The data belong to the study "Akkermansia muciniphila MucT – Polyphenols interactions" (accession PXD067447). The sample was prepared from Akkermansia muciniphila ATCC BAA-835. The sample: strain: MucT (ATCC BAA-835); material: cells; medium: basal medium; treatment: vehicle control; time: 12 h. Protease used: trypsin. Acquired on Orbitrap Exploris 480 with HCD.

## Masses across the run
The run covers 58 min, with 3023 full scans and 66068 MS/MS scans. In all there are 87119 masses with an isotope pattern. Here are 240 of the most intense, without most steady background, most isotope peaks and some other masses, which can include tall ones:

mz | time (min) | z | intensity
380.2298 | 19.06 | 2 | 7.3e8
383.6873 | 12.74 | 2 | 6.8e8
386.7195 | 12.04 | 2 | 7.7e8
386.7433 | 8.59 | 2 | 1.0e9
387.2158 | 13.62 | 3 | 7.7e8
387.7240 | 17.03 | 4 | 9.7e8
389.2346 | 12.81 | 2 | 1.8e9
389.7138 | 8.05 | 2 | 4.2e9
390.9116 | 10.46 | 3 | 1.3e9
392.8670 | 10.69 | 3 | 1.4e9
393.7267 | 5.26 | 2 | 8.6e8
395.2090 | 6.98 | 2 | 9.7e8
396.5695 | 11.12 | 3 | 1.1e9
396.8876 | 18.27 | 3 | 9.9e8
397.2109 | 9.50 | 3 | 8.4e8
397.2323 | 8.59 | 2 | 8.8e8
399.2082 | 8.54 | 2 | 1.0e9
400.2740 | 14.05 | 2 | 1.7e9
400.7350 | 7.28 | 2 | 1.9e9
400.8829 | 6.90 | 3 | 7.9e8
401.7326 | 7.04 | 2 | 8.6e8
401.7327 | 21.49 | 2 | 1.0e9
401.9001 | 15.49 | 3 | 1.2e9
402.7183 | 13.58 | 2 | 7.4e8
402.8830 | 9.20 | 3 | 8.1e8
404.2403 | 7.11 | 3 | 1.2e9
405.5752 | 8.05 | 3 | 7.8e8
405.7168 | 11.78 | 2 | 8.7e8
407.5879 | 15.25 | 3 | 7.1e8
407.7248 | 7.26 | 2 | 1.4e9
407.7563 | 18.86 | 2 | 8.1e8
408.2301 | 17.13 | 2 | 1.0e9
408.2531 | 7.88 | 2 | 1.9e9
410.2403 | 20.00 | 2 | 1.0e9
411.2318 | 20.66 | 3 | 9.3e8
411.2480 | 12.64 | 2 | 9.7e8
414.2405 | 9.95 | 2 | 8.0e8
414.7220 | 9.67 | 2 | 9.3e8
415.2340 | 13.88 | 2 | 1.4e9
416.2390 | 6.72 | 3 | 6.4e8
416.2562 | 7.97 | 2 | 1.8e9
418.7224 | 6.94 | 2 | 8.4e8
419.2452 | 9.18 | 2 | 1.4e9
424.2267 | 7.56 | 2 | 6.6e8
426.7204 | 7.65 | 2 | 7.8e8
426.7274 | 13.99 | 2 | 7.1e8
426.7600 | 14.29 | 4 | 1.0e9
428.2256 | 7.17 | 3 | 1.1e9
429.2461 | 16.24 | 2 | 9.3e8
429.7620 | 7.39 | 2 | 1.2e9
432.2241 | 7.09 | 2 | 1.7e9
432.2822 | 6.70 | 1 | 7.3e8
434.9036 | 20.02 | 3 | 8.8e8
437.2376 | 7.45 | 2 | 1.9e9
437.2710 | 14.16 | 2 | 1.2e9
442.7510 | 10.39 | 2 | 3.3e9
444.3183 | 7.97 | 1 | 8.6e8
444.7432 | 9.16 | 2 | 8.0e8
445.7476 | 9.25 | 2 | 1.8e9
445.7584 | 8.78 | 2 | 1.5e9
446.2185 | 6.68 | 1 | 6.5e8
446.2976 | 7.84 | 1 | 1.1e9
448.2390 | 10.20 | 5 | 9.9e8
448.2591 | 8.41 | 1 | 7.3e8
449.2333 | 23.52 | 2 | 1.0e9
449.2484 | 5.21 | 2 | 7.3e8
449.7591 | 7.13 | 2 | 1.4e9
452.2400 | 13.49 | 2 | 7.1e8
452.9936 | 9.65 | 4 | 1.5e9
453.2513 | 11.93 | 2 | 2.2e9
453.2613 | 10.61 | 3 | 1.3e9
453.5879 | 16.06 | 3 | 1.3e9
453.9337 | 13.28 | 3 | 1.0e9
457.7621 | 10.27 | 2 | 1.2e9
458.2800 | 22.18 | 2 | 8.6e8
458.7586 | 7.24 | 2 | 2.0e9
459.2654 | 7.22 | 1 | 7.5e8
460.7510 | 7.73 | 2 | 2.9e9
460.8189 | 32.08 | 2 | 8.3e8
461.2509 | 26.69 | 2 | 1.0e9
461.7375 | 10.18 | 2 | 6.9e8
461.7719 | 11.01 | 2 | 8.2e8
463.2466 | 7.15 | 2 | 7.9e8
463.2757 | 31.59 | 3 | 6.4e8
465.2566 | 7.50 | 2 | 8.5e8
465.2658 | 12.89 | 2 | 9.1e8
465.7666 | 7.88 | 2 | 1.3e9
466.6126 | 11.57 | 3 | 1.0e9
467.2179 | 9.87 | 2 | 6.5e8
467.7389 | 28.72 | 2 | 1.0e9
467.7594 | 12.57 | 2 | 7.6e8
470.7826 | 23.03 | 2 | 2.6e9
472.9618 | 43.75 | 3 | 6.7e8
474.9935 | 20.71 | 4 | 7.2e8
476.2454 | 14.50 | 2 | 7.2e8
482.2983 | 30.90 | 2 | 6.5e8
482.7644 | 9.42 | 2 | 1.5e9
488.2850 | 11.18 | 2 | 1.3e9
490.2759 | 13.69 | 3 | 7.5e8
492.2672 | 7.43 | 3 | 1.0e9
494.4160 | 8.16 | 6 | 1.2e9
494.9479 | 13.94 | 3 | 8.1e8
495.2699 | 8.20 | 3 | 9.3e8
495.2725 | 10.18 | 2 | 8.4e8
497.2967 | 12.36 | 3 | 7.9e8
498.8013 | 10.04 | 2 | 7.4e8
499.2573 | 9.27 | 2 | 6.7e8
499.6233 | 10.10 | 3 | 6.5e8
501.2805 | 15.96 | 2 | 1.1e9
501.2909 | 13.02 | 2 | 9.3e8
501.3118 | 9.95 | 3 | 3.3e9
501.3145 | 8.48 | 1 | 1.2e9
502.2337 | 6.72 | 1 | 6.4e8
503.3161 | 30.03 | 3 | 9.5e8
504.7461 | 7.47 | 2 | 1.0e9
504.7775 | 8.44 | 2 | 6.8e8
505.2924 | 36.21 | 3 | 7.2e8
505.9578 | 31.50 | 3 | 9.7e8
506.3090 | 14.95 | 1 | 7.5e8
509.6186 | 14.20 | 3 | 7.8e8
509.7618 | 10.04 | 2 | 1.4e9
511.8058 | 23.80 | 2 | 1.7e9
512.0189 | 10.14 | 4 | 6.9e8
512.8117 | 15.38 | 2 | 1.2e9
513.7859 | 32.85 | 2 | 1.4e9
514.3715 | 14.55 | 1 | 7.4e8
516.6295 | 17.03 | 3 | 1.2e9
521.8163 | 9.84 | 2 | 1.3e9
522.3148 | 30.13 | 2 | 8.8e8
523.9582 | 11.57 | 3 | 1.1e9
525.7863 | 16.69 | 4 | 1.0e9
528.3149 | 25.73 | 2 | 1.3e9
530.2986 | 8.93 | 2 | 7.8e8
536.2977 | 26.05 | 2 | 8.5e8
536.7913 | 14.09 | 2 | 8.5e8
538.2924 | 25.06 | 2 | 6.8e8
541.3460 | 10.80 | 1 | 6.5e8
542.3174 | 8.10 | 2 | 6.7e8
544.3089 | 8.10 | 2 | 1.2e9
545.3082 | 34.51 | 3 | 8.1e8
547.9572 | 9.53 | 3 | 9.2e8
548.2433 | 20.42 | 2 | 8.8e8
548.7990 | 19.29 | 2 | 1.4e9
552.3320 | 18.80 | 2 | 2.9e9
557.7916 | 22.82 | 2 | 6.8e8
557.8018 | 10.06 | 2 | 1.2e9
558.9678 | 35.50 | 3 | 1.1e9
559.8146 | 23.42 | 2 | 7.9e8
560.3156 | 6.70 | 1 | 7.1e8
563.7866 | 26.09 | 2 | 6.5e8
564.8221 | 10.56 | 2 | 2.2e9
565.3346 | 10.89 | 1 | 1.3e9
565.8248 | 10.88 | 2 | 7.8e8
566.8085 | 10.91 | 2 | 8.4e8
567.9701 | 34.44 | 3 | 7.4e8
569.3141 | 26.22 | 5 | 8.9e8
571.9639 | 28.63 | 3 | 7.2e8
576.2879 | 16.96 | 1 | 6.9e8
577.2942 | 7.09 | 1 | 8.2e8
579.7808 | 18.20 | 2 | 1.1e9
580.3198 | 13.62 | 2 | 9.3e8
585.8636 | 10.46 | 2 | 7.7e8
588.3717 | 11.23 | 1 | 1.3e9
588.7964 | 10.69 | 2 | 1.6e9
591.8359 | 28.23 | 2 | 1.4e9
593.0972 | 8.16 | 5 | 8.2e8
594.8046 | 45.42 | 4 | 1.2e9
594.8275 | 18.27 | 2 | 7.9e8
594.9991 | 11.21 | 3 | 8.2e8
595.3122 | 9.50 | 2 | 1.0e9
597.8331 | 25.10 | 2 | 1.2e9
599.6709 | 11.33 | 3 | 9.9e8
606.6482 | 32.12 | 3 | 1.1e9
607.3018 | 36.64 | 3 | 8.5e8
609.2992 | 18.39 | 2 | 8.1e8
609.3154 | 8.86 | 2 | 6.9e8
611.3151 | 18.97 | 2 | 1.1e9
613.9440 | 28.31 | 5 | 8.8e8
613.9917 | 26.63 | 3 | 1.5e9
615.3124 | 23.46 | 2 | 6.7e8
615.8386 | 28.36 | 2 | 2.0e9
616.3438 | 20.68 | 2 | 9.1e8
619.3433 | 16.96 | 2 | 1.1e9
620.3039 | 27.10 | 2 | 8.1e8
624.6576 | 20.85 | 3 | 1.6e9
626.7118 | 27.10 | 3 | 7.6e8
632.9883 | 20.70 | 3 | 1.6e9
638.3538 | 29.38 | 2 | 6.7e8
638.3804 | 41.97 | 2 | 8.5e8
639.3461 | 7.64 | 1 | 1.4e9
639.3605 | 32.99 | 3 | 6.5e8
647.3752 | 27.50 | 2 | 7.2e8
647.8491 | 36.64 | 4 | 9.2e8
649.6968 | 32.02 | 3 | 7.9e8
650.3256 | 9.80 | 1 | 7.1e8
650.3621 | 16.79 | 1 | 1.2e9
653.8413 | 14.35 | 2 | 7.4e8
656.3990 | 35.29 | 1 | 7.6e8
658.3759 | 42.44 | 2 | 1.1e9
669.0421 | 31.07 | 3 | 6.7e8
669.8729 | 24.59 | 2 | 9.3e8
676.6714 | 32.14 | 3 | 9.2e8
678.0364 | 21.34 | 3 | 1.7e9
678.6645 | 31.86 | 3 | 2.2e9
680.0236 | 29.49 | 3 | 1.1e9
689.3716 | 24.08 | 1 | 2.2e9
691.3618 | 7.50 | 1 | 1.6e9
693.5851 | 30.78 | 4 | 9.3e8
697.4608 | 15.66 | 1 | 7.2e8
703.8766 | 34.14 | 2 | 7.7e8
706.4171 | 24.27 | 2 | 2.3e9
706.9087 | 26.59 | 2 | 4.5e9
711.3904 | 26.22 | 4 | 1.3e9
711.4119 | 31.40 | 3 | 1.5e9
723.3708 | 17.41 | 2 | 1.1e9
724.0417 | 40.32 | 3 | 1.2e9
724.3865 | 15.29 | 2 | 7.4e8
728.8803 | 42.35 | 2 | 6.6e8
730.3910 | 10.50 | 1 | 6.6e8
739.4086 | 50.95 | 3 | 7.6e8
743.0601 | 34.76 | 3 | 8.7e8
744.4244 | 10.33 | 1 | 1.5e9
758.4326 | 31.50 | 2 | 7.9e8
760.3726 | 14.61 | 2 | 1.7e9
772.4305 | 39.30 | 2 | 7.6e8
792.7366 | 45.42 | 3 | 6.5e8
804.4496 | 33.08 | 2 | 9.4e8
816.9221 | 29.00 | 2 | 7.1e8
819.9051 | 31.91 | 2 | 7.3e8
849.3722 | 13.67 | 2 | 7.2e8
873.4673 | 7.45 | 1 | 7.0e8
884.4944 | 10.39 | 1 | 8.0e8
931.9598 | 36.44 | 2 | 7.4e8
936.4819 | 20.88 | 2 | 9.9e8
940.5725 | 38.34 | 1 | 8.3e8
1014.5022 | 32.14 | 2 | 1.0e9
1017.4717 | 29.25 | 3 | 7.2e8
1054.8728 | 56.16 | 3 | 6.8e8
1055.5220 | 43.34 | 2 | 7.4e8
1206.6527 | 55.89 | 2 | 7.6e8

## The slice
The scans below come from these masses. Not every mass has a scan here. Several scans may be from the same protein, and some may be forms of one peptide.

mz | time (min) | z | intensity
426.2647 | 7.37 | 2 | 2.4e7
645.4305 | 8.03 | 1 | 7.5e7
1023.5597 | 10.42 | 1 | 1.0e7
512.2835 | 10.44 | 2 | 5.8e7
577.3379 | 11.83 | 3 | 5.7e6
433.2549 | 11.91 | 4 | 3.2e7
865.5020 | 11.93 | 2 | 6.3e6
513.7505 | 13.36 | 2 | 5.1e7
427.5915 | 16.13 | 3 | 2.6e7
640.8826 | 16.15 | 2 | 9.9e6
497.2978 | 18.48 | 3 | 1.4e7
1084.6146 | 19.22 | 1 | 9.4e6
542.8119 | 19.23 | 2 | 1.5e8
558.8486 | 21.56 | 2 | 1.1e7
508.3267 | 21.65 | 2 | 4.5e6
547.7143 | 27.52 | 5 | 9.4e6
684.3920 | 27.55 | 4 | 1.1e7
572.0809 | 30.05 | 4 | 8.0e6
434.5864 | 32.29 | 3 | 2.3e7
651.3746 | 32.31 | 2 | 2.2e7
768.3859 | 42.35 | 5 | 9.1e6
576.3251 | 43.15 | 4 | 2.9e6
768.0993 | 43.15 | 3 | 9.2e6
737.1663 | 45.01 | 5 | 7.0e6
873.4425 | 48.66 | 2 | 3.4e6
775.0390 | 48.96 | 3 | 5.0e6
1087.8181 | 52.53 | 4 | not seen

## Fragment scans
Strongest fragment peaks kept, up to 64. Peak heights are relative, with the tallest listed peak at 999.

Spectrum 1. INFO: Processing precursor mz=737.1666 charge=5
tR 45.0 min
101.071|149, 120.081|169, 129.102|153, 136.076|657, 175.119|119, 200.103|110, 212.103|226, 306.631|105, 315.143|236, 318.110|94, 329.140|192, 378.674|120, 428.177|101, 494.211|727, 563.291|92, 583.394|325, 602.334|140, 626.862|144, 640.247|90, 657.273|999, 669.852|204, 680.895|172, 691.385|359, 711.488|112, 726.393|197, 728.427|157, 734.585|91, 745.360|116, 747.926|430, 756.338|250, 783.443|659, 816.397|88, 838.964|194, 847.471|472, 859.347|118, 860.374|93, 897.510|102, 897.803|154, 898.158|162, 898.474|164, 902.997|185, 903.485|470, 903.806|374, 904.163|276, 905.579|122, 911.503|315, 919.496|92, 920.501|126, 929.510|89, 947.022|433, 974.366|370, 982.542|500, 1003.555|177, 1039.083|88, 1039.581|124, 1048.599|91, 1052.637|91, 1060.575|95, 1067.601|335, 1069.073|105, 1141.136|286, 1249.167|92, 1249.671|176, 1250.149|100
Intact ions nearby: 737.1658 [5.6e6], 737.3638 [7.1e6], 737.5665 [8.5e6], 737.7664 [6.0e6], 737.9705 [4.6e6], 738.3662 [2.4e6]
Proposed sequence: GHGGNAYVCDPNSEFGLAAQQALEEAFGHKPVLVR 99%
Peak identities: Imm-Q 101.07; Imm-F 120.08; Imm-Y 136.08; y1 175.12; internal-AQ 200.10; internal-PN 212.10; internal-VCD 318.11; b7^2 329.14; b8^2 378.67; internal-PNSE 428.18; b6 494.21; y5 583.39; y11^2 626.86; b7-NH3 640.25; b7 657.27; y12^2 691.39; y6 711.49; y13^2 747.93; b8 756.34; y14^2 783.44; y15-NH3^2 838.96; y15^2 847.47; b9 859.35; y16-NH3^2 903.00; y25^3 903.49; y8 905.58; y16^2 911.50; y17^2 947.02; y18^2 982.54; y19^2 1039.08; y19^2 M+1 1039.58; y9 1052.64; y20^2 1067.60; y21^2 1141.14; y23^2 1249.17; y23^2 M+1 1249.67

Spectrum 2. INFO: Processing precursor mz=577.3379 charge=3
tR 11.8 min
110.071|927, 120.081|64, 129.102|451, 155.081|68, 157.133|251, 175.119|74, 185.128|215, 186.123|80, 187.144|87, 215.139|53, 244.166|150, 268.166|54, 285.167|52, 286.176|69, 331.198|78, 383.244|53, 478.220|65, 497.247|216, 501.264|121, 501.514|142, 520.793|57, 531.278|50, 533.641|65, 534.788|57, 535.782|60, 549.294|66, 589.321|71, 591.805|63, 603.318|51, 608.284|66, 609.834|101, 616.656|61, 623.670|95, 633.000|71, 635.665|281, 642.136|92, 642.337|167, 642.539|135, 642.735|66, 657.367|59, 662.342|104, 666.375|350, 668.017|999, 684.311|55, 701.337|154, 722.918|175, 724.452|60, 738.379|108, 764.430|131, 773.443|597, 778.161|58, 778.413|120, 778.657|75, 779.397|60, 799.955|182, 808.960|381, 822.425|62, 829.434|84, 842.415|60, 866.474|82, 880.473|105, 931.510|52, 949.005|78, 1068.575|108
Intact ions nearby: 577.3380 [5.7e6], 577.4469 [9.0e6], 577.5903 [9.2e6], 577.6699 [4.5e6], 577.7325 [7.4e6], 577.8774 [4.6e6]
Proposed sequence: IATLLEEHVKKHSPK 99%
Peak identities: Imm-H 110.07; y1-H2O 129.10; a2 157.13; b2 185.13; internal-TL-CO 187.14; internal-TL 215.14; y2 244.17; b3-H2O 268.17; b3 286.18; y3 331.20; y10^2 609.83; y11-H2O^2 657.37; y11^2 666.38; y12^2 722.92; y6 724.45; y13-H2O^2 764.43; y13^2 773.44; y14-H2O^2 799.96; y14^2 808.96

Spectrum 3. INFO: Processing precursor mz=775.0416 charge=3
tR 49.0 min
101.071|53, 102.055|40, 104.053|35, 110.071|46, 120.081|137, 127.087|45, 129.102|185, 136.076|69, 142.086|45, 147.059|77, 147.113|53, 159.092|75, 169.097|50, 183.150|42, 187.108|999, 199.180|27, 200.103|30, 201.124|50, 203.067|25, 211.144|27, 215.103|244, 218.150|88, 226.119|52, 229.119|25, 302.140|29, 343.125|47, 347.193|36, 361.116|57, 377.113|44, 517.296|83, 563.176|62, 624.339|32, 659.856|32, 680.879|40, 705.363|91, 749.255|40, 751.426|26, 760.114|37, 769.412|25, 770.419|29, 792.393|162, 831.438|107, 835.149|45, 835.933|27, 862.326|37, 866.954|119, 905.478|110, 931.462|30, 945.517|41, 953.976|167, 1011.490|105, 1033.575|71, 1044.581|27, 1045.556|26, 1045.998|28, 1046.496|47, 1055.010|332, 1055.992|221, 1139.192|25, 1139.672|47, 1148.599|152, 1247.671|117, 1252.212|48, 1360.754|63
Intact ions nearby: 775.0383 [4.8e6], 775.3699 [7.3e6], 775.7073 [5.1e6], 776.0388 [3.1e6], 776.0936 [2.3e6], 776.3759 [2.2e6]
Proposed sequence: DVSDC[+71.0371]ADWLVDKLSGMGLEAK 90%
Peak identities: Imm-E 102.06; Imm-M 104.05; y1-H2O 129.10; y1 147.11; Imm-W 159.09; a2 187.11; y2-NH3 201.12; internal-SD 203.07; b2 215.10; y2 218.15; y3 347.19; internal-DC[+71.0371]A 361.12; internal-SDC[+71.0371] 377.11; y5 517.30; y12^2 624.34; y13^2 680.88; y7 705.36; y8 792.39; y15^2 831.44; y16^2 866.95; y9 905.48; y17^2 953.98; y18^2 1011.49; y10 1033.58; y19-H2O^2 1046.00; y19-NH3^2 1046.50; y19^2 1055.01; y11 1148.60; y12 1247.67; y13 1360.75

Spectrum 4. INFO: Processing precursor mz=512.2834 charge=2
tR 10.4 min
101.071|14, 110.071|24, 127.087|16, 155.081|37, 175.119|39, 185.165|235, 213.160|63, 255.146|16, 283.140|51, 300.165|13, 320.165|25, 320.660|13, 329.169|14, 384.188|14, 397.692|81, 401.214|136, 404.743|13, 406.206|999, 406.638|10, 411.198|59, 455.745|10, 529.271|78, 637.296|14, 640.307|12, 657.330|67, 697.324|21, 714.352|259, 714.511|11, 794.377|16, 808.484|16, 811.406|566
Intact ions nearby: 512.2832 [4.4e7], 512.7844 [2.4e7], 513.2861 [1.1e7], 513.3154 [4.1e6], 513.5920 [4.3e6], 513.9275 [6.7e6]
Proposed sequence: LVPGQQPER 99%
Peak identities: Imm-Q 101.07; internal-PG-CO 127.09; internal-PG 155.08; y1 175.12; a2 185.17; b2 213.16; internal-PGQ 283.14; y5-H2O^2 320.17; y5^2 329.17; y3-NH3 384.19; y7-NH3^2 397.69; y3 401.21; y7^2 406.21; internal-PGQQ 411.20; y8^2 455.75; y4 529.27; internal-PGQQPE 637.30; y5-NH3 640.31; y5 657.33; y6-NH3 697.32; y6 714.35; y7-NH3 794.38; y7 811.41

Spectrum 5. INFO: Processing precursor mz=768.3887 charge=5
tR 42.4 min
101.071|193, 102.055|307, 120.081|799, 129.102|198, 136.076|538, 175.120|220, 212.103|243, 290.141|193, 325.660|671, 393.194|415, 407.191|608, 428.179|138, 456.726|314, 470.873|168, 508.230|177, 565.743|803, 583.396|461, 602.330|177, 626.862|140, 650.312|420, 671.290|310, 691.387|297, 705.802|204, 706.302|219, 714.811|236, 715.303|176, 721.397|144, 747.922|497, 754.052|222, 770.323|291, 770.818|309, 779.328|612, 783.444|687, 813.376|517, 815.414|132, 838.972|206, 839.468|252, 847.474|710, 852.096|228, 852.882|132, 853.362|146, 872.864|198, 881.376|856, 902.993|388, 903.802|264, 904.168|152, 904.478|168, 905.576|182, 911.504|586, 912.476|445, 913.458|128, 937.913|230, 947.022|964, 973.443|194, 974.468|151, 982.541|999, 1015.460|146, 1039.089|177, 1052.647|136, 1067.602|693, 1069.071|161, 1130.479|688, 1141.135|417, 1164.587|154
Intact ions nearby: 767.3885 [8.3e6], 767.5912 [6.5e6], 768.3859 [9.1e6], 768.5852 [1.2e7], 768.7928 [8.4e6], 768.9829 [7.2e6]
Compared with scan 1, the neutral mass is about 156.11 Da heavier. Shared peaks include that scan's y14^2, y15^2, y16^2, y17^2, y18^2, y19^2, y20^2 and y21^2. Moved by the same mass, divided by the ion's charge: that scan's b6 to 650.31 (b7 here), b7 to 813.38 (b8 here), b7^2 to 407.19 (b8^2 here), b8^2 to 456.73 (b9^2 here), b9 to 1015.46 (b10 here).
Proposed sequence: RGHGGNAYVCDPNSEFGLAAQQALEEAFGHKPVLVR 99%
Peak identities: Imm-Q 101.07; Imm-E 102.06; Imm-F 120.08; Imm-Y 136.08; y1 175.12; internal-PN 212.10; b6^2 290.14; b7^2 325.66; b8^2 407.19; internal-PNSE 428.18; b9^2 456.73; b10^2 508.23; b11^2 565.74; y5 583.40; y11^2 626.86; b7 650.31; b13^2 671.29; y12^2 691.39; b14-H2O^2 705.80; b14-NH3^2 706.30; b14^2 714.81; y13^2 747.92; b15-H2O^2 770.32; b15-NH3^2 770.82; b15^2 779.33; y14^2 783.44; b8 813.38; y15-NH3^2 838.97; y15-NH3^2 M+1 839.47; y15^2 847.47; b17-NH3^2 872.86; b17^2 881.38; y16-NH3^2 902.99; y8 905.58; y16^2 911.50; b18^2 937.91; y17^2 947.02; b19^2 973.44; y18^2 982.54; b10 1015.46; y19^2 1039.09; y9 1052.65; y20^2 1067.60; b11 1130.48; y21^2 1141.14

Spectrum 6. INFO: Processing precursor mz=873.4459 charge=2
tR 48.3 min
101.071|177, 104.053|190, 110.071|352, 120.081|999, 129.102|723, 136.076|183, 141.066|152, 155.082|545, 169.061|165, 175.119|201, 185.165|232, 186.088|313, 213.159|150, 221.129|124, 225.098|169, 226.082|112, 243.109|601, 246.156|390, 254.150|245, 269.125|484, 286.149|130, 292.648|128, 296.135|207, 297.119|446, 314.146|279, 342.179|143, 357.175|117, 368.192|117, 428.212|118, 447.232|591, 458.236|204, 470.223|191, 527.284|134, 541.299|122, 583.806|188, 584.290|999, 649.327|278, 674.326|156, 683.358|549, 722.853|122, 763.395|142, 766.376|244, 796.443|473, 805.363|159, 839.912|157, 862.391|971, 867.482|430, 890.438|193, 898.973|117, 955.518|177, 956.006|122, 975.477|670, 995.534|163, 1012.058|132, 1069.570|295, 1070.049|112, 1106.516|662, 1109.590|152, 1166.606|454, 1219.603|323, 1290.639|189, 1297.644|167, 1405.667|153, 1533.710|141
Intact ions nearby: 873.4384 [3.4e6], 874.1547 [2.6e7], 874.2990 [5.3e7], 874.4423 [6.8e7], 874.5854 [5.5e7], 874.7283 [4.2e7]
Proposed sequence: VLGADALMLGMCLPDAR 99%
Peak identities: Imm-M 104.05; y1 175.12; a2 185.17; b2 213.16; y2 246.16; internal-LGAD 357.18; y4 458.24; b6 527.28; y6 674.33; y7 805.36; y8 862.39; y9 975.48; y10 1106.52; y11 1219.60; y12 1290.64; y13 1405.67; y15 1533.71

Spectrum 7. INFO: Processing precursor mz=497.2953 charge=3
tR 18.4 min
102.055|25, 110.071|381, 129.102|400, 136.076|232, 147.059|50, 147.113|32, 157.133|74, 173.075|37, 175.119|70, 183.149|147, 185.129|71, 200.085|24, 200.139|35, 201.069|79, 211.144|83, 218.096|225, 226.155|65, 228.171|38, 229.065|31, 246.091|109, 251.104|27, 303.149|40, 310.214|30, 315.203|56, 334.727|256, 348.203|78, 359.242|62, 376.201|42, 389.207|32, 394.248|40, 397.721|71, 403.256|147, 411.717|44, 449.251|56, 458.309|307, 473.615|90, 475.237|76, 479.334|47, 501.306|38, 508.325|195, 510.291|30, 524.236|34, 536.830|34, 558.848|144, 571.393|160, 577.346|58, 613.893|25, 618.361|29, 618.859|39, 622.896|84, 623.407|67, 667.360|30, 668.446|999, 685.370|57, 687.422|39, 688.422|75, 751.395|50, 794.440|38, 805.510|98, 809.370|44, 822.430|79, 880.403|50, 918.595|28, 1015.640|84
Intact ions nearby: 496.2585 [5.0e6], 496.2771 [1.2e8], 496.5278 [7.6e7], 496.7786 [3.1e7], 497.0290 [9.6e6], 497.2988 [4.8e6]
Proposed sequence: AC[+71.0371]KTPLHPIVLAR 75%
Peak identities: Imm-H 110.07; internal-LA-CO 157.13; y1 175.12; internal-PL-CO 183.15; internal-LA 185.13; internal-PL 211.14; a2 218.10; b2 246.09; internal-C[+71.0371]K 303.15; internal-PIV 310.21; y6^2 334.73; internal-PLH 348.20; y3 359.24; y7^2 403.26; b7^2 411.72; internal-TPLH 449.25; y4 458.31; y12^3 473.62; b4 475.24; y9^2 508.33; y10^2 558.85; y5 571.39; y11-H2O^2 613.89; y11^2 622.90; b6-H2O 667.36; y6 668.45; b6 685.37; a7 794.44; y7 805.51; b7 822.43; y8 918.60; y9 1015.64

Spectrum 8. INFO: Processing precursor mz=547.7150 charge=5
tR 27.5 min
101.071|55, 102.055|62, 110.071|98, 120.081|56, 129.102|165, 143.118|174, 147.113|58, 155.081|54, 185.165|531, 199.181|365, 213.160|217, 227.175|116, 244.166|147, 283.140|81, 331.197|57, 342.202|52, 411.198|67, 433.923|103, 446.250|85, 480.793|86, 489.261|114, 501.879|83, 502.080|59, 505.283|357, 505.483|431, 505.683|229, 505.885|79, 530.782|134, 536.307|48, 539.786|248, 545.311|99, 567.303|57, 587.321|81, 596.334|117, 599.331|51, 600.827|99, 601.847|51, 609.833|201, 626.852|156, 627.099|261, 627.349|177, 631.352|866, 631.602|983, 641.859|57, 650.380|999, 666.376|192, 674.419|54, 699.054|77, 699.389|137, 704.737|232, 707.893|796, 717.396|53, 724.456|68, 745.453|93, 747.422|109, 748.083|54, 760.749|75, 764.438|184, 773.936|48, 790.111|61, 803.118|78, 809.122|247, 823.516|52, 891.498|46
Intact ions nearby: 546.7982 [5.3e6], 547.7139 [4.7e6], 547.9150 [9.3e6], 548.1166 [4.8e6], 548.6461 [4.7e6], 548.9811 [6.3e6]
Against scan 2, this peptide measures about 1004.55 Da heavier. Recurring here: that scan's y2, y3, y10^2 and y11^2.
Proposed sequence: LVPGQQPERIATLLEEHVKKHSPK 99%
Peak identities: Imm-Q 101.07; Imm-E 102.06; Imm-H 110.07; y1-H2O 129.10; y1 147.11; a2 185.17; b2 213.16; y2 244.17; internal-PGQ 283.14; y3 331.20; internal-PGQQ 411.20; y8^2 480.79; y22^5 505.28; y22^5 M+1 505.48; y22^5 M+2 505.68; y22^5 M+3 505.89; y9-H2O^2 536.31; y9^2 545.31; y10-H2O^2 600.83; y10^2 609.83; y11^2 666.38; y18^3 704.74; y19^3 747.42; y13-H2O^2 764.44; y20^3 790.11; y21^3 809.12; y7 823.52

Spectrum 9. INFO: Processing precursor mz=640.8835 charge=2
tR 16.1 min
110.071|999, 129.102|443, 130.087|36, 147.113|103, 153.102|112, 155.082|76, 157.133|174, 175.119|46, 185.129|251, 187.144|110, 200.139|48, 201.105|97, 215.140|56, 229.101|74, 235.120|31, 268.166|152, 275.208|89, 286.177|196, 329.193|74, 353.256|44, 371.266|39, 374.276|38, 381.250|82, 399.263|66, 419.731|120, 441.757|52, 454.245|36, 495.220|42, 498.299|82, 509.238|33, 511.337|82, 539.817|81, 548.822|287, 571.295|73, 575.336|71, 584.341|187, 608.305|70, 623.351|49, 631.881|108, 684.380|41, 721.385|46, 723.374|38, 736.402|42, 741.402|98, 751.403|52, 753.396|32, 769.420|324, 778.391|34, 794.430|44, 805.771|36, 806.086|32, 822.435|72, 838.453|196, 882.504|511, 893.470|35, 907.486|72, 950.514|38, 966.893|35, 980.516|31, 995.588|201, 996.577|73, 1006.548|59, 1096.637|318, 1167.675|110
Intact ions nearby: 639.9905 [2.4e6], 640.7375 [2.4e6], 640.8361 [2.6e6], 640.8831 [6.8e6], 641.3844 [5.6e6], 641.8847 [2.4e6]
Compared with scan 2, the neutral mass is about 449.24 Da lighter. The peaks in common include that scan's b2 and b3. Moved by the same mass, divided by the ion's charge: scan 2's y6 to 275.21 (y2 here), y11^2 to 441.76 (y7^2 here), y12^2 to 498.30 (y8^2 here), y13^2 to 548.82 (y9^2 here), y14^2 to 584.34 (y10^2 here).
Proposed sequence: IATLLEEHVKK 99%
Peak identities: Imm-H 110.07; y1-H2O 129.10; y1-NH3 130.09; y1 147.11; a2 157.13; b2 185.13; internal-TL-CO 187.14; internal-TL 215.14; b3-H2O 268.17; y2 275.21; b3 286.18; a4 371.27; y3 374.28; b4-H2O 381.25; b4 399.26; y7^2 441.76; b8^2 454.25; internal-EEHV 495.22; y8^2 498.30; internal-LEEH 509.24; y4 511.34; y9-H2O^2 539.82; y9^2 548.82; y10-H2O^2 575.34; y10^2 584.34; y5-NH3 623.35; precursor-H2O^2 631.88; y6 769.42; y7 882.50; b8 907.49; y8 995.59; b9 1006.55; y9 1096.64; y10 1167.68

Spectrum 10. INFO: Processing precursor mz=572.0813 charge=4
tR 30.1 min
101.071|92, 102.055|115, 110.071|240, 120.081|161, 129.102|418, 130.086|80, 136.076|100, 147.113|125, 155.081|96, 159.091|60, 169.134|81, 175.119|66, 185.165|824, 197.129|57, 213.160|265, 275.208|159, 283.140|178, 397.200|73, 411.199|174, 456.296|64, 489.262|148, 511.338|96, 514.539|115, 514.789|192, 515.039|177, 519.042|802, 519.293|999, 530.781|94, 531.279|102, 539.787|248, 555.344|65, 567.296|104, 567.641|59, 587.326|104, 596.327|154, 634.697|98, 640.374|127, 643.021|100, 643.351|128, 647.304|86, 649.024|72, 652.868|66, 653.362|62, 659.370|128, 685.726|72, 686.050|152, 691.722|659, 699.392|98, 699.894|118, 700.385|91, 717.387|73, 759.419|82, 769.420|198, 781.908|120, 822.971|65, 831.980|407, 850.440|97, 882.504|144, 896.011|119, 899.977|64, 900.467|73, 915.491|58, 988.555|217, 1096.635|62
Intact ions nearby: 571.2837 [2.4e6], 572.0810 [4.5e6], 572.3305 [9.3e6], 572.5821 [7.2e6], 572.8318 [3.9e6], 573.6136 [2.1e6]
Compared with scan 8, this peptide measures about 449.24 Da lighter. The peaks in common include that scan's b2 and y1. Moved by the same mass, divided by the ion's charge: scan 8's y21^3 to 659.37 (y17^3 here).
Proposed sequence: LVPGQQPERIATLLEEHVKK 99%
Peak identities: Imm-Q 101.07; Imm-E 102.06; Imm-H 110.07; y1-H2O 129.10; y1-NH3 130.09; y1 147.11; a2 185.17; b2 213.16; y2 275.21; internal-PGQ 283.14; internal-PGQQ 411.20; y4 511.34; y18^4 519.04; y18^4 M+1 519.29; y5 640.37; y17^3 659.37; y18^3 691.72; y6 769.42; y14-H2O^2 822.97; y14^2 831.98; y7 882.50; y15^2 896.01; y17^2 988.56; y9 1096.64

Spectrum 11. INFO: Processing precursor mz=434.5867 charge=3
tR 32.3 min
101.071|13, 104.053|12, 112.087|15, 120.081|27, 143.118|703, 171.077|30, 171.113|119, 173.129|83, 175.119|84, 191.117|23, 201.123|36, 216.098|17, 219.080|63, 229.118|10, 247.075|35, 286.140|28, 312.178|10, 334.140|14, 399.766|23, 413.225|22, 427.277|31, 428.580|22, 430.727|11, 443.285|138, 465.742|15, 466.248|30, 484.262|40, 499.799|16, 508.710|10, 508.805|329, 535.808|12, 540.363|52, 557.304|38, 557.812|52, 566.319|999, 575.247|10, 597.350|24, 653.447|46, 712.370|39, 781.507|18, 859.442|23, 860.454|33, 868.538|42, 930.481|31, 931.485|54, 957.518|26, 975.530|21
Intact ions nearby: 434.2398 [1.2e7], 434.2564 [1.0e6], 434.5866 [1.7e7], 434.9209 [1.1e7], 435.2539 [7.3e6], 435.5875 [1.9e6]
Proposed sequence: GIDMSQILLRR 90%
Peak identities: Imm-Q 101.07; Imm-M 104.05; Imm-R-NH3 112.09; a2 143.12; b2 171.11; y1 175.12; internal-ID-CO 201.12; internal-SQ 216.10; internal-MS 219.08; internal-ID 229.12; internal-DM 247.08; b3 286.14; y6^2 399.77; y3-NH3 427.28; precursor-H2O^3 428.58; y7^2 443.29; y8-H2O^2 499.80; y8^2 508.81; y4-NH3 540.36; y9^2 566.32; y5-NH3 653.45; y6-NH3 781.51; y7-NH3 868.54
Likely interfering peptide: GLSIAFDLATHR, 3+, precursor 434.24. Ions: y2 312.18; y3 413.23; y4 484.26; y5 597.35; y6 712.37; y7 859.44; y8 930.48

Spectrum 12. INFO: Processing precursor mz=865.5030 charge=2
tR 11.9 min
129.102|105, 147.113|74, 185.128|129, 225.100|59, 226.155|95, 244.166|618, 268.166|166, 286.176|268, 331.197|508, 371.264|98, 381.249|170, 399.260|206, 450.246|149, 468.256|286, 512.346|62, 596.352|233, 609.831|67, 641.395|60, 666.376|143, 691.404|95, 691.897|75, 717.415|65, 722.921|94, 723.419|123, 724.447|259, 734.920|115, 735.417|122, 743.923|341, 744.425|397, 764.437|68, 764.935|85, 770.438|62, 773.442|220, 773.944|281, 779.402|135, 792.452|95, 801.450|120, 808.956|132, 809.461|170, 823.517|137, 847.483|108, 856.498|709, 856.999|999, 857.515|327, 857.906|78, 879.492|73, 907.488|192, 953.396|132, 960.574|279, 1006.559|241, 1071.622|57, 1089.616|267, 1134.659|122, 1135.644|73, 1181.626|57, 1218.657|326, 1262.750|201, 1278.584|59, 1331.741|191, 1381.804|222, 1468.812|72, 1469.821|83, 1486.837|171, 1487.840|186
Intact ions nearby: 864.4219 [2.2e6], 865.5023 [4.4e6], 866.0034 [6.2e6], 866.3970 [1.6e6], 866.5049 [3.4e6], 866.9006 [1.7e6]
Same neutral mass as scan 2, at another charge and at about the same time. The peaks in common include scan 2's y2, y3, y6, y10^2, y11^2, y12^2, y13^2 and y14^2.
Proposed sequence: IATLLEEHVKKHSPK 99%
Peak identities: y1-H2O 129.10; y1 147.11; b2 185.13; internal-HS 225.10; y2-H2O 226.16; y2 244.17; b3-H2O 268.17; b3 286.18; y3 331.20; a4 371.26; b4-H2O 381.25; b4 399.26; y4-H2O 450.25; y4 468.26; b5 512.35; y5 596.35; y10^2 609.83; y11^2 666.38; b12-H2O^2 691.40; b12-NH3^2 691.90; y12^2 722.92; y12^2 M+1 723.42; y6 724.45; b13-H2O^2 734.92; b13-NH3^2 735.42; b13^2 743.92; b13^2 M+1 744.43; y13-H2O^2 764.44; y13-NH3^2 764.94; b7 770.44; y13^2 773.44; y13^2 M+1 773.94; b14^2 792.45; y14^2 808.96; y14^2 M+1 809.46; y7 823.52; precursor-H2O^2 856.50; precursor-H2O^2 M+1 857.00; a8 879.49; b8 907.49; y8 960.57; b9 1006.56; y9 1089.62; b10 1134.66; y10 1218.66; b11 1262.75; y11 1331.74; b12-H2O 1381.80; b13-H2O 1468.81; b13-NH3 1469.82; b13 1486.84; b13 M+1 1487.84

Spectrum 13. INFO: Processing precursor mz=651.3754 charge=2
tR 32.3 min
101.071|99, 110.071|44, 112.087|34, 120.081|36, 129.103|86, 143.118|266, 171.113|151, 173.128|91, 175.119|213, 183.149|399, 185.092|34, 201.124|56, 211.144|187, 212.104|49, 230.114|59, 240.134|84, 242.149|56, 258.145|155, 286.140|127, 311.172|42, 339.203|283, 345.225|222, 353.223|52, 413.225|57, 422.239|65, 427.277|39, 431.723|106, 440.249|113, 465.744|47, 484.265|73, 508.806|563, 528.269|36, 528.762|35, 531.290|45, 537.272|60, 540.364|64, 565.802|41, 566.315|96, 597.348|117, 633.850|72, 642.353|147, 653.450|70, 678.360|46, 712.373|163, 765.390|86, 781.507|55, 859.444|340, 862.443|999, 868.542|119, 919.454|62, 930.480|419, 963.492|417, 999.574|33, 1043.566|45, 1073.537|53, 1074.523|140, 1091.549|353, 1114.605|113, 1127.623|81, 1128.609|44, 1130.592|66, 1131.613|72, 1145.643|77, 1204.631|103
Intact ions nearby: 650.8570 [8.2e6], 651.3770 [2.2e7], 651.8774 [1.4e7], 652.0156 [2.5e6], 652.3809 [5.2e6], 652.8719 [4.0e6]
The same neutral mass as scan 11, in a different charge state and at about the same time. Recurring here: that scan's b2, b3, y1, y8^2 and y9^2.
Proposed sequence: GIDMSQILLRR 90%
Peak identities: Imm-Q 101.07; Imm-R-NH3 112.09; a2 143.12; b2 171.11; y1 175.12; a3 258.15; b3 286.14; y3-NH3 427.28; y8^2 508.81; y4-NH3 540.36; y9^2 566.32; y5-NH3 653.45; y6-NH3 781.51; y7-NH3 868.54; y8-NH3 999.57; y9-NH3 1114.61; b10 1127.62
Likely interfering peptide: GLSIAFDLATHR, 2+, precursor 650.85. Ions: y3 413.23; y4 484.27; y5 597.35; y6 712.37; y7 859.44; y8 930.48; y9 1043.57; y10 1130.59

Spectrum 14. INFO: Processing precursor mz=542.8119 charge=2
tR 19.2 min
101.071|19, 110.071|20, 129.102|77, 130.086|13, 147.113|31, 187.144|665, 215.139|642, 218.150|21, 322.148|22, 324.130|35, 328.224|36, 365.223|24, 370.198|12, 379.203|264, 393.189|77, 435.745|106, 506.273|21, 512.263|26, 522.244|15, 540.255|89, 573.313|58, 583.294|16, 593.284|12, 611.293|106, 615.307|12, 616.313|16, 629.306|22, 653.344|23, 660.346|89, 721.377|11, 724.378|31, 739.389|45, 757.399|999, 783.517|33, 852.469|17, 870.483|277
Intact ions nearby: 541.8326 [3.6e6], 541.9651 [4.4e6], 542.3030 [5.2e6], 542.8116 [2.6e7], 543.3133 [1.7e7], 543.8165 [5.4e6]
Proposed sequence: TIIPSHAFAK 99%
Peak identities: Imm-H 110.07; y1-H2O 129.10; y1-NH3 130.09; y1 147.11; a2 187.14; b2 215.14; y2 218.15; internal-PSH 322.15; b3 328.22; y7-H2O^2 370.20; y7^2 379.20; internal-PSHA 393.19; y8^2 435.75; internal-PSHAF 540.26; y5 573.31; internal-PSHAFA 611.29; y6 660.35; y7-H2O 739.39; y7 757.40; y8-H2O 852.47; y8 870.48

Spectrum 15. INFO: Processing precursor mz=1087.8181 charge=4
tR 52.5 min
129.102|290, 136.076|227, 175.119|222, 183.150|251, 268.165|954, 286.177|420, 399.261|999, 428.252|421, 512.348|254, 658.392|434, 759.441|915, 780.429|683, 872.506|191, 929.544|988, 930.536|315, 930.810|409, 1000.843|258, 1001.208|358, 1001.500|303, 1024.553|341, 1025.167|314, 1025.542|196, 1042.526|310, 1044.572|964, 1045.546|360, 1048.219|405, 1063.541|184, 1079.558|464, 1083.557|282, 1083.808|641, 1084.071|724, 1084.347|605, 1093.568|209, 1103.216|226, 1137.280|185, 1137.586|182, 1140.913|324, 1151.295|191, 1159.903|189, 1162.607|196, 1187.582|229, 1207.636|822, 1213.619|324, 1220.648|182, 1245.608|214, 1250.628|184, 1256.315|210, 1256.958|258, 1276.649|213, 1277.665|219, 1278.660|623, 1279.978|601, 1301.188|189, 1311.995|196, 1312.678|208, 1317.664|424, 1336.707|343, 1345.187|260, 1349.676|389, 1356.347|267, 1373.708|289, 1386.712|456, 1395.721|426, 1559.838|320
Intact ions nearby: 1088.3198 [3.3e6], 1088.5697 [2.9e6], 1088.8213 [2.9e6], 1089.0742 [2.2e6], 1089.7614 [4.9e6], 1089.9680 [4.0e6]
Proposed sequence: unidentified

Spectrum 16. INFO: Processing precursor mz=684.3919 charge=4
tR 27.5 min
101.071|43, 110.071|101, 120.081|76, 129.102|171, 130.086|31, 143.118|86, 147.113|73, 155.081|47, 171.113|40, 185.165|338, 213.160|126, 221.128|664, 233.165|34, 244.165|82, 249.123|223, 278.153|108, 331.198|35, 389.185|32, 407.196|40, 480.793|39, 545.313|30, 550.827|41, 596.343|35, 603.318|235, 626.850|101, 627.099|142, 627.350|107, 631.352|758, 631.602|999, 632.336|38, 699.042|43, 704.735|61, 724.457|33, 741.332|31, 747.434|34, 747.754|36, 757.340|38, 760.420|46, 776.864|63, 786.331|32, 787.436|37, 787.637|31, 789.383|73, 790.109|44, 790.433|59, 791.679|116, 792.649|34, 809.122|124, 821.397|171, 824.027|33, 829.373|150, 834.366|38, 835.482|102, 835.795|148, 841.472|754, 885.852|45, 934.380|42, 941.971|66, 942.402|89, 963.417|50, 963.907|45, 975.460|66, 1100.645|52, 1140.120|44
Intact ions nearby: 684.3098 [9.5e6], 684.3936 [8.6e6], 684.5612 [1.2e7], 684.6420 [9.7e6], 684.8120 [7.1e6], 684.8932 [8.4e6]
The same neutral mass as scan 8, at another charge and at about the same time. The peaks in common include scan 8's y2, y3, y8^2, y9^2, y18^3, y19^3, y20^3 and y21^3.
Proposed sequence: LVPGQQPERIATLLEEHVKKHSPK 99%
Peak identities: Imm-Q 101.07; Imm-H 110.07; y1-H2O 129.10; y1-NH3 130.09; y1 147.11; a2 185.17; b2 213.16; y2 244.17; y3 331.20; y8^2 480.79; y9^2 545.31; y5 596.34; y22^4 631.35; y22^4 M+1 631.60; y18^3 704.74; y6 724.46; y19^3 747.43; y20^3 790.11; y21^3 809.12; y22^3 841.47
Likely interfering peptide: TFICSEKEEDAGPTNHWADPVEMK, 4+, precursor 684.31. Ions: b2 249.12; y2 278.15; y3 407.20; y5 603.32; y7 789.38; y8 975.46

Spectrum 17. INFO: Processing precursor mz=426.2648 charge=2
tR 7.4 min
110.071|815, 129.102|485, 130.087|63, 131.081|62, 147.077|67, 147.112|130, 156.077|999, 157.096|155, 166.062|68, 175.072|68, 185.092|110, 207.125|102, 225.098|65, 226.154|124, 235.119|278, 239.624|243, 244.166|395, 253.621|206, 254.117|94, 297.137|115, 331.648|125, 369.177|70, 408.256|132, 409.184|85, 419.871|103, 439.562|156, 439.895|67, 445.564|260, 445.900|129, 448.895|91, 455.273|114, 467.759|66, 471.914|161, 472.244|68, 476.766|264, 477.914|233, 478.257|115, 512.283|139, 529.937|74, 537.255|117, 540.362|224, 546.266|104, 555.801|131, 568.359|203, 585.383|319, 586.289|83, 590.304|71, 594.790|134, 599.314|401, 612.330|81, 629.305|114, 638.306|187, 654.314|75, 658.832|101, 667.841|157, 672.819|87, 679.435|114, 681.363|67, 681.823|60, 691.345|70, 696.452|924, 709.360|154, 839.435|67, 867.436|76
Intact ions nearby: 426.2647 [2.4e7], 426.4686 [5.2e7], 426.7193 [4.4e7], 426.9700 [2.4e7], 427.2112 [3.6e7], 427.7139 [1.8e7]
Proposed sequence: RLGQIKH 65%
Peak identities: Imm-H 110.07; y1 156.08; b4 455.27; a5 540.36; b5 568.36; b6-NH3 679.44; b6 696.45

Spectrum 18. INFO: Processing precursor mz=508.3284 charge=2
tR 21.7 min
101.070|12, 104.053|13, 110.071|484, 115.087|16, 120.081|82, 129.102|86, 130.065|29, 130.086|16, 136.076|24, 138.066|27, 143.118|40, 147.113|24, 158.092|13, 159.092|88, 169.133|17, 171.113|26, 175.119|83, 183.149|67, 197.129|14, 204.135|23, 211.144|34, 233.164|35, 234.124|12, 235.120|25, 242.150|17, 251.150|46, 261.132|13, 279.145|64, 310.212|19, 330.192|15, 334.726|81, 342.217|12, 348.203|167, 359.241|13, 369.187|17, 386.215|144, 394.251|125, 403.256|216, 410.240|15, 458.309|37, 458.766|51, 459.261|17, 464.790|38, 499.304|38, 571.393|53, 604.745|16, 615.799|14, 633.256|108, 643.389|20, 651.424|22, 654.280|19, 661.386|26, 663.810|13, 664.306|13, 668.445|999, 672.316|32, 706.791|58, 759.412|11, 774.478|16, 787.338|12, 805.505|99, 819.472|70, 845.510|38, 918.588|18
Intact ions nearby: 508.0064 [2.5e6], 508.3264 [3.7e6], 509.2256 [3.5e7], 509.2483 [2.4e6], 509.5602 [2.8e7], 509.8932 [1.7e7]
Proposed sequence: PLHPIVLAR 99%
Peak identities: Imm-H 110.07; y1-NH3 158.09; y1 175.12; a2 183.15; b2 211.14; internal-HP 235.12; internal-LH 251.15; internal-PIV 310.21; b3-H2O 330.19; y6^2 334.73; y3-NH3 342.22; b3 348.20; y3 359.24; y7^2 403.26; y4 458.31; y5 571.39; y6-NH3 651.42; y6 668.45; y7 805.51; y8 918.59

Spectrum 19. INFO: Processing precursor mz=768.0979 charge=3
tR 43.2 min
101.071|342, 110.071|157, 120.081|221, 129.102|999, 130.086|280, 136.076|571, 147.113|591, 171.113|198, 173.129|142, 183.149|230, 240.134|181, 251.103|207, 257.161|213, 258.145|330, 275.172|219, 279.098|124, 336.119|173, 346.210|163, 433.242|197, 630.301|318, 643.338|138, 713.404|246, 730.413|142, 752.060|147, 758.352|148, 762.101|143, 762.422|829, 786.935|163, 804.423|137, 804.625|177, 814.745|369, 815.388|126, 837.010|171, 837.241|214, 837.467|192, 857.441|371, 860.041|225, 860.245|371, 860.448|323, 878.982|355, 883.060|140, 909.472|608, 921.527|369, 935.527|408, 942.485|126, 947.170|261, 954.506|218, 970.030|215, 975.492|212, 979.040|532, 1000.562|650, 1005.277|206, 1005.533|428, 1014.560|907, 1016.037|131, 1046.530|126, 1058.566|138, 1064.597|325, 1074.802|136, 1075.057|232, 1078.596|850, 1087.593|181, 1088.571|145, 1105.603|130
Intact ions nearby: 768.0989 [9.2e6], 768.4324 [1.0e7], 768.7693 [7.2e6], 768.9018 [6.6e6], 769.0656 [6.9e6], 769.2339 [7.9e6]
Proposed sequence: MNRLDQLATLLRFPSISAQK 99%
Peak identities: Imm-Q 101.07; Imm-F 120.08; y1-H2O 129.10; y1-NH3 130.09; y1 147.11; y2-H2O 257.16; b4^2 258.15; y2 275.17; y3 346.21; y4 433.24; b5 630.30; b12^2 713.40; y7 730.41; precursor-H2O^3 762.10; precursor-NH3^3 762.42; b13^2 786.94; y8-NH3 860.45; b15^2 878.98; b16^2 935.53; b8 942.49; b17-H2O^2 970.03; b17^2 979.04; b18^2 1014.56; b19^2 1078.60

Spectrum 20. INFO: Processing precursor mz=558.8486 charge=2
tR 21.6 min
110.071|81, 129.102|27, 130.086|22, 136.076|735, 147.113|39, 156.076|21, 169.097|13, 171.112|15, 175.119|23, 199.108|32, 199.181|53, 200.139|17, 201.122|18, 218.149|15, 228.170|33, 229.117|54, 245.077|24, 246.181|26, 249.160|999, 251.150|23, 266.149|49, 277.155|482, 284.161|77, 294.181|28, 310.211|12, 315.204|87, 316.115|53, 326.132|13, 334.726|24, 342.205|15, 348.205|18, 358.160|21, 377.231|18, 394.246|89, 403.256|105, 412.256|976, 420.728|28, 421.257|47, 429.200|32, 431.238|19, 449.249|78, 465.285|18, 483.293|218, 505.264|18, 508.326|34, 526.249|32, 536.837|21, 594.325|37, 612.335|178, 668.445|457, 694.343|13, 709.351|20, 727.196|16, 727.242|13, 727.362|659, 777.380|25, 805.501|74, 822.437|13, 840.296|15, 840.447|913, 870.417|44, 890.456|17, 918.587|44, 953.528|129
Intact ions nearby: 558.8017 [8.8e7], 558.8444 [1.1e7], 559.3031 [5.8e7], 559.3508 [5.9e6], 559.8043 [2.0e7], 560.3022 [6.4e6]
Compared with scan 18, this peptide measures about 101.04 Da heavier. Shared peaks include scan 18's y1, y6, y6^2, y7, y7^2 and y8. Moved by the same mass: scan 18's b3 to 449.25 (b4 here).
Proposed sequence: TPLHPIVLAR 90%
Peak identities: Imm-H 110.07; a2 171.11; y1 175.12; b2 199.11; b3-H2O 294.18; y6^2 334.73; y7^2 403.26; a4 421.26; b4-H2O 431.24; b4 449.25; y9^2 508.33; y6 668.45; y7 805.50; y8 918.59
Likely interfering peptide: YLIDEAPPAK, 2+, precursor 558.80. Ions: y1 147.11; y2 218.15; b2 277.16; y3 315.20; y4 412.26; y5 483.29; b4 505.26; y6 612.34; y7 727.36; y8 840.45; y9 953.53

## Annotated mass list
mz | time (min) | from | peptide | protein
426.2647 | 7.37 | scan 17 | RLGQIKH (uncertain) | Peptidase M20 (B2UMM1), if the peptide is right
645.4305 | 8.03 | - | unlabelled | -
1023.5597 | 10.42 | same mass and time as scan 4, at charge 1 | LVPGQQPER | Peptidase M20 (B2UMM1)
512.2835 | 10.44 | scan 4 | LVPGQQPER | Peptidase M20 (B2UMM1)
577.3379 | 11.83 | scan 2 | IATLLEEHVKKHSPK | Peptidase M20 (B2UMM1)
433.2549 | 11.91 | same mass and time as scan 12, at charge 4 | IATLLEEHVKKHSPK | Peptidase M20 (B2UMM1)
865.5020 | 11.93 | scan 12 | IATLLEEHVKKHSPK | Peptidase M20 (B2UMM1)
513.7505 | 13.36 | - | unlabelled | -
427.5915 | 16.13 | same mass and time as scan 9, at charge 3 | IATLLEEHVKK | Peptidase M20 (B2UMM1)
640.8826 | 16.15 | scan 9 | IATLLEEHVKK | Peptidase M20 (B2UMM1)
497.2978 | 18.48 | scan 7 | AC[+71.0371]KTPLHPIVLAR (uncertain) | Peptidase M20 (B2UMM1), if the peptide is right
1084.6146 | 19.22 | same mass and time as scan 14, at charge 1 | TIIPSHAFAK | Peptidase M20 (B2UMM1)
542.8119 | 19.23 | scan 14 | TIIPSHAFAK | Peptidase M20 (B2UMM1)
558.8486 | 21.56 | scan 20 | TPLHPIVLAR | Peptidase M20 (B2UMM1)
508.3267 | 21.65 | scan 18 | PLHPIVLAR | Peptidase M20 (B2UMM1)
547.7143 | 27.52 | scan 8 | LVPGQQPERIATLLEEHVKKHSPK | Peptidase M20 (B2UMM1)
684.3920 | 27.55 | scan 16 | LVPGQQPERIATLLEEHVKKHSPK | Peptidase M20 (B2UMM1)
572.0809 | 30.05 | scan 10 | LVPGQQPERIATLLEEHVKK | Peptidase M20 (B2UMM1)
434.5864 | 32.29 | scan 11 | GIDMSQILLRR | Peptidase M20 (B2UMM1)
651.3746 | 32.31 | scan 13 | GIDMSQILLRR | Peptidase M20 (B2UMM1)
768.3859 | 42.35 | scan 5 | RGHGGNAYVCDPNSEFGLAAQQALEEAFGHKPVLVR | Peptidase M20 (B2UMM1)
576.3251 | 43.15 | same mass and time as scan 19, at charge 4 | MNRLDQLATLLRFPSISAQK | Peptidase M20 (B2UMM1)
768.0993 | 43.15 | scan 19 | MNRLDQLATLLRFPSISAQK | Peptidase M20 (B2UMM1)
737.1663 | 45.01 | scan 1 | GHGGNAYVCDPNSEFGLAAQQALEEAFGHKPVLVR | Peptidase M20 (B2UMM1)
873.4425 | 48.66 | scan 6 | VLGADALMLGMCLPDAR | Peptidase M20 (B2UMM1)
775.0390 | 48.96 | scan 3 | DVSDC[+71.0371]ADWLVDKLSGMGLEAK | Peptidase M20 (B2UMM1)
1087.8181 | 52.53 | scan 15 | unlabelled | -

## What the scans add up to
- Scans 1, 2, 3, 4, 5, 6, 8, 9, 10, 11, 12, 13, 14, 16, 18, 19 and 20: 14 peptides of Peptidase M20 (Amuc_1759, B2UMM1). These scans cover residues 20-39, 44-64, 68-77, 323-332, 337-360, 368-403, 417-433 and 449-459 of its 465 residues. Scans 7 and 17 may belong here too.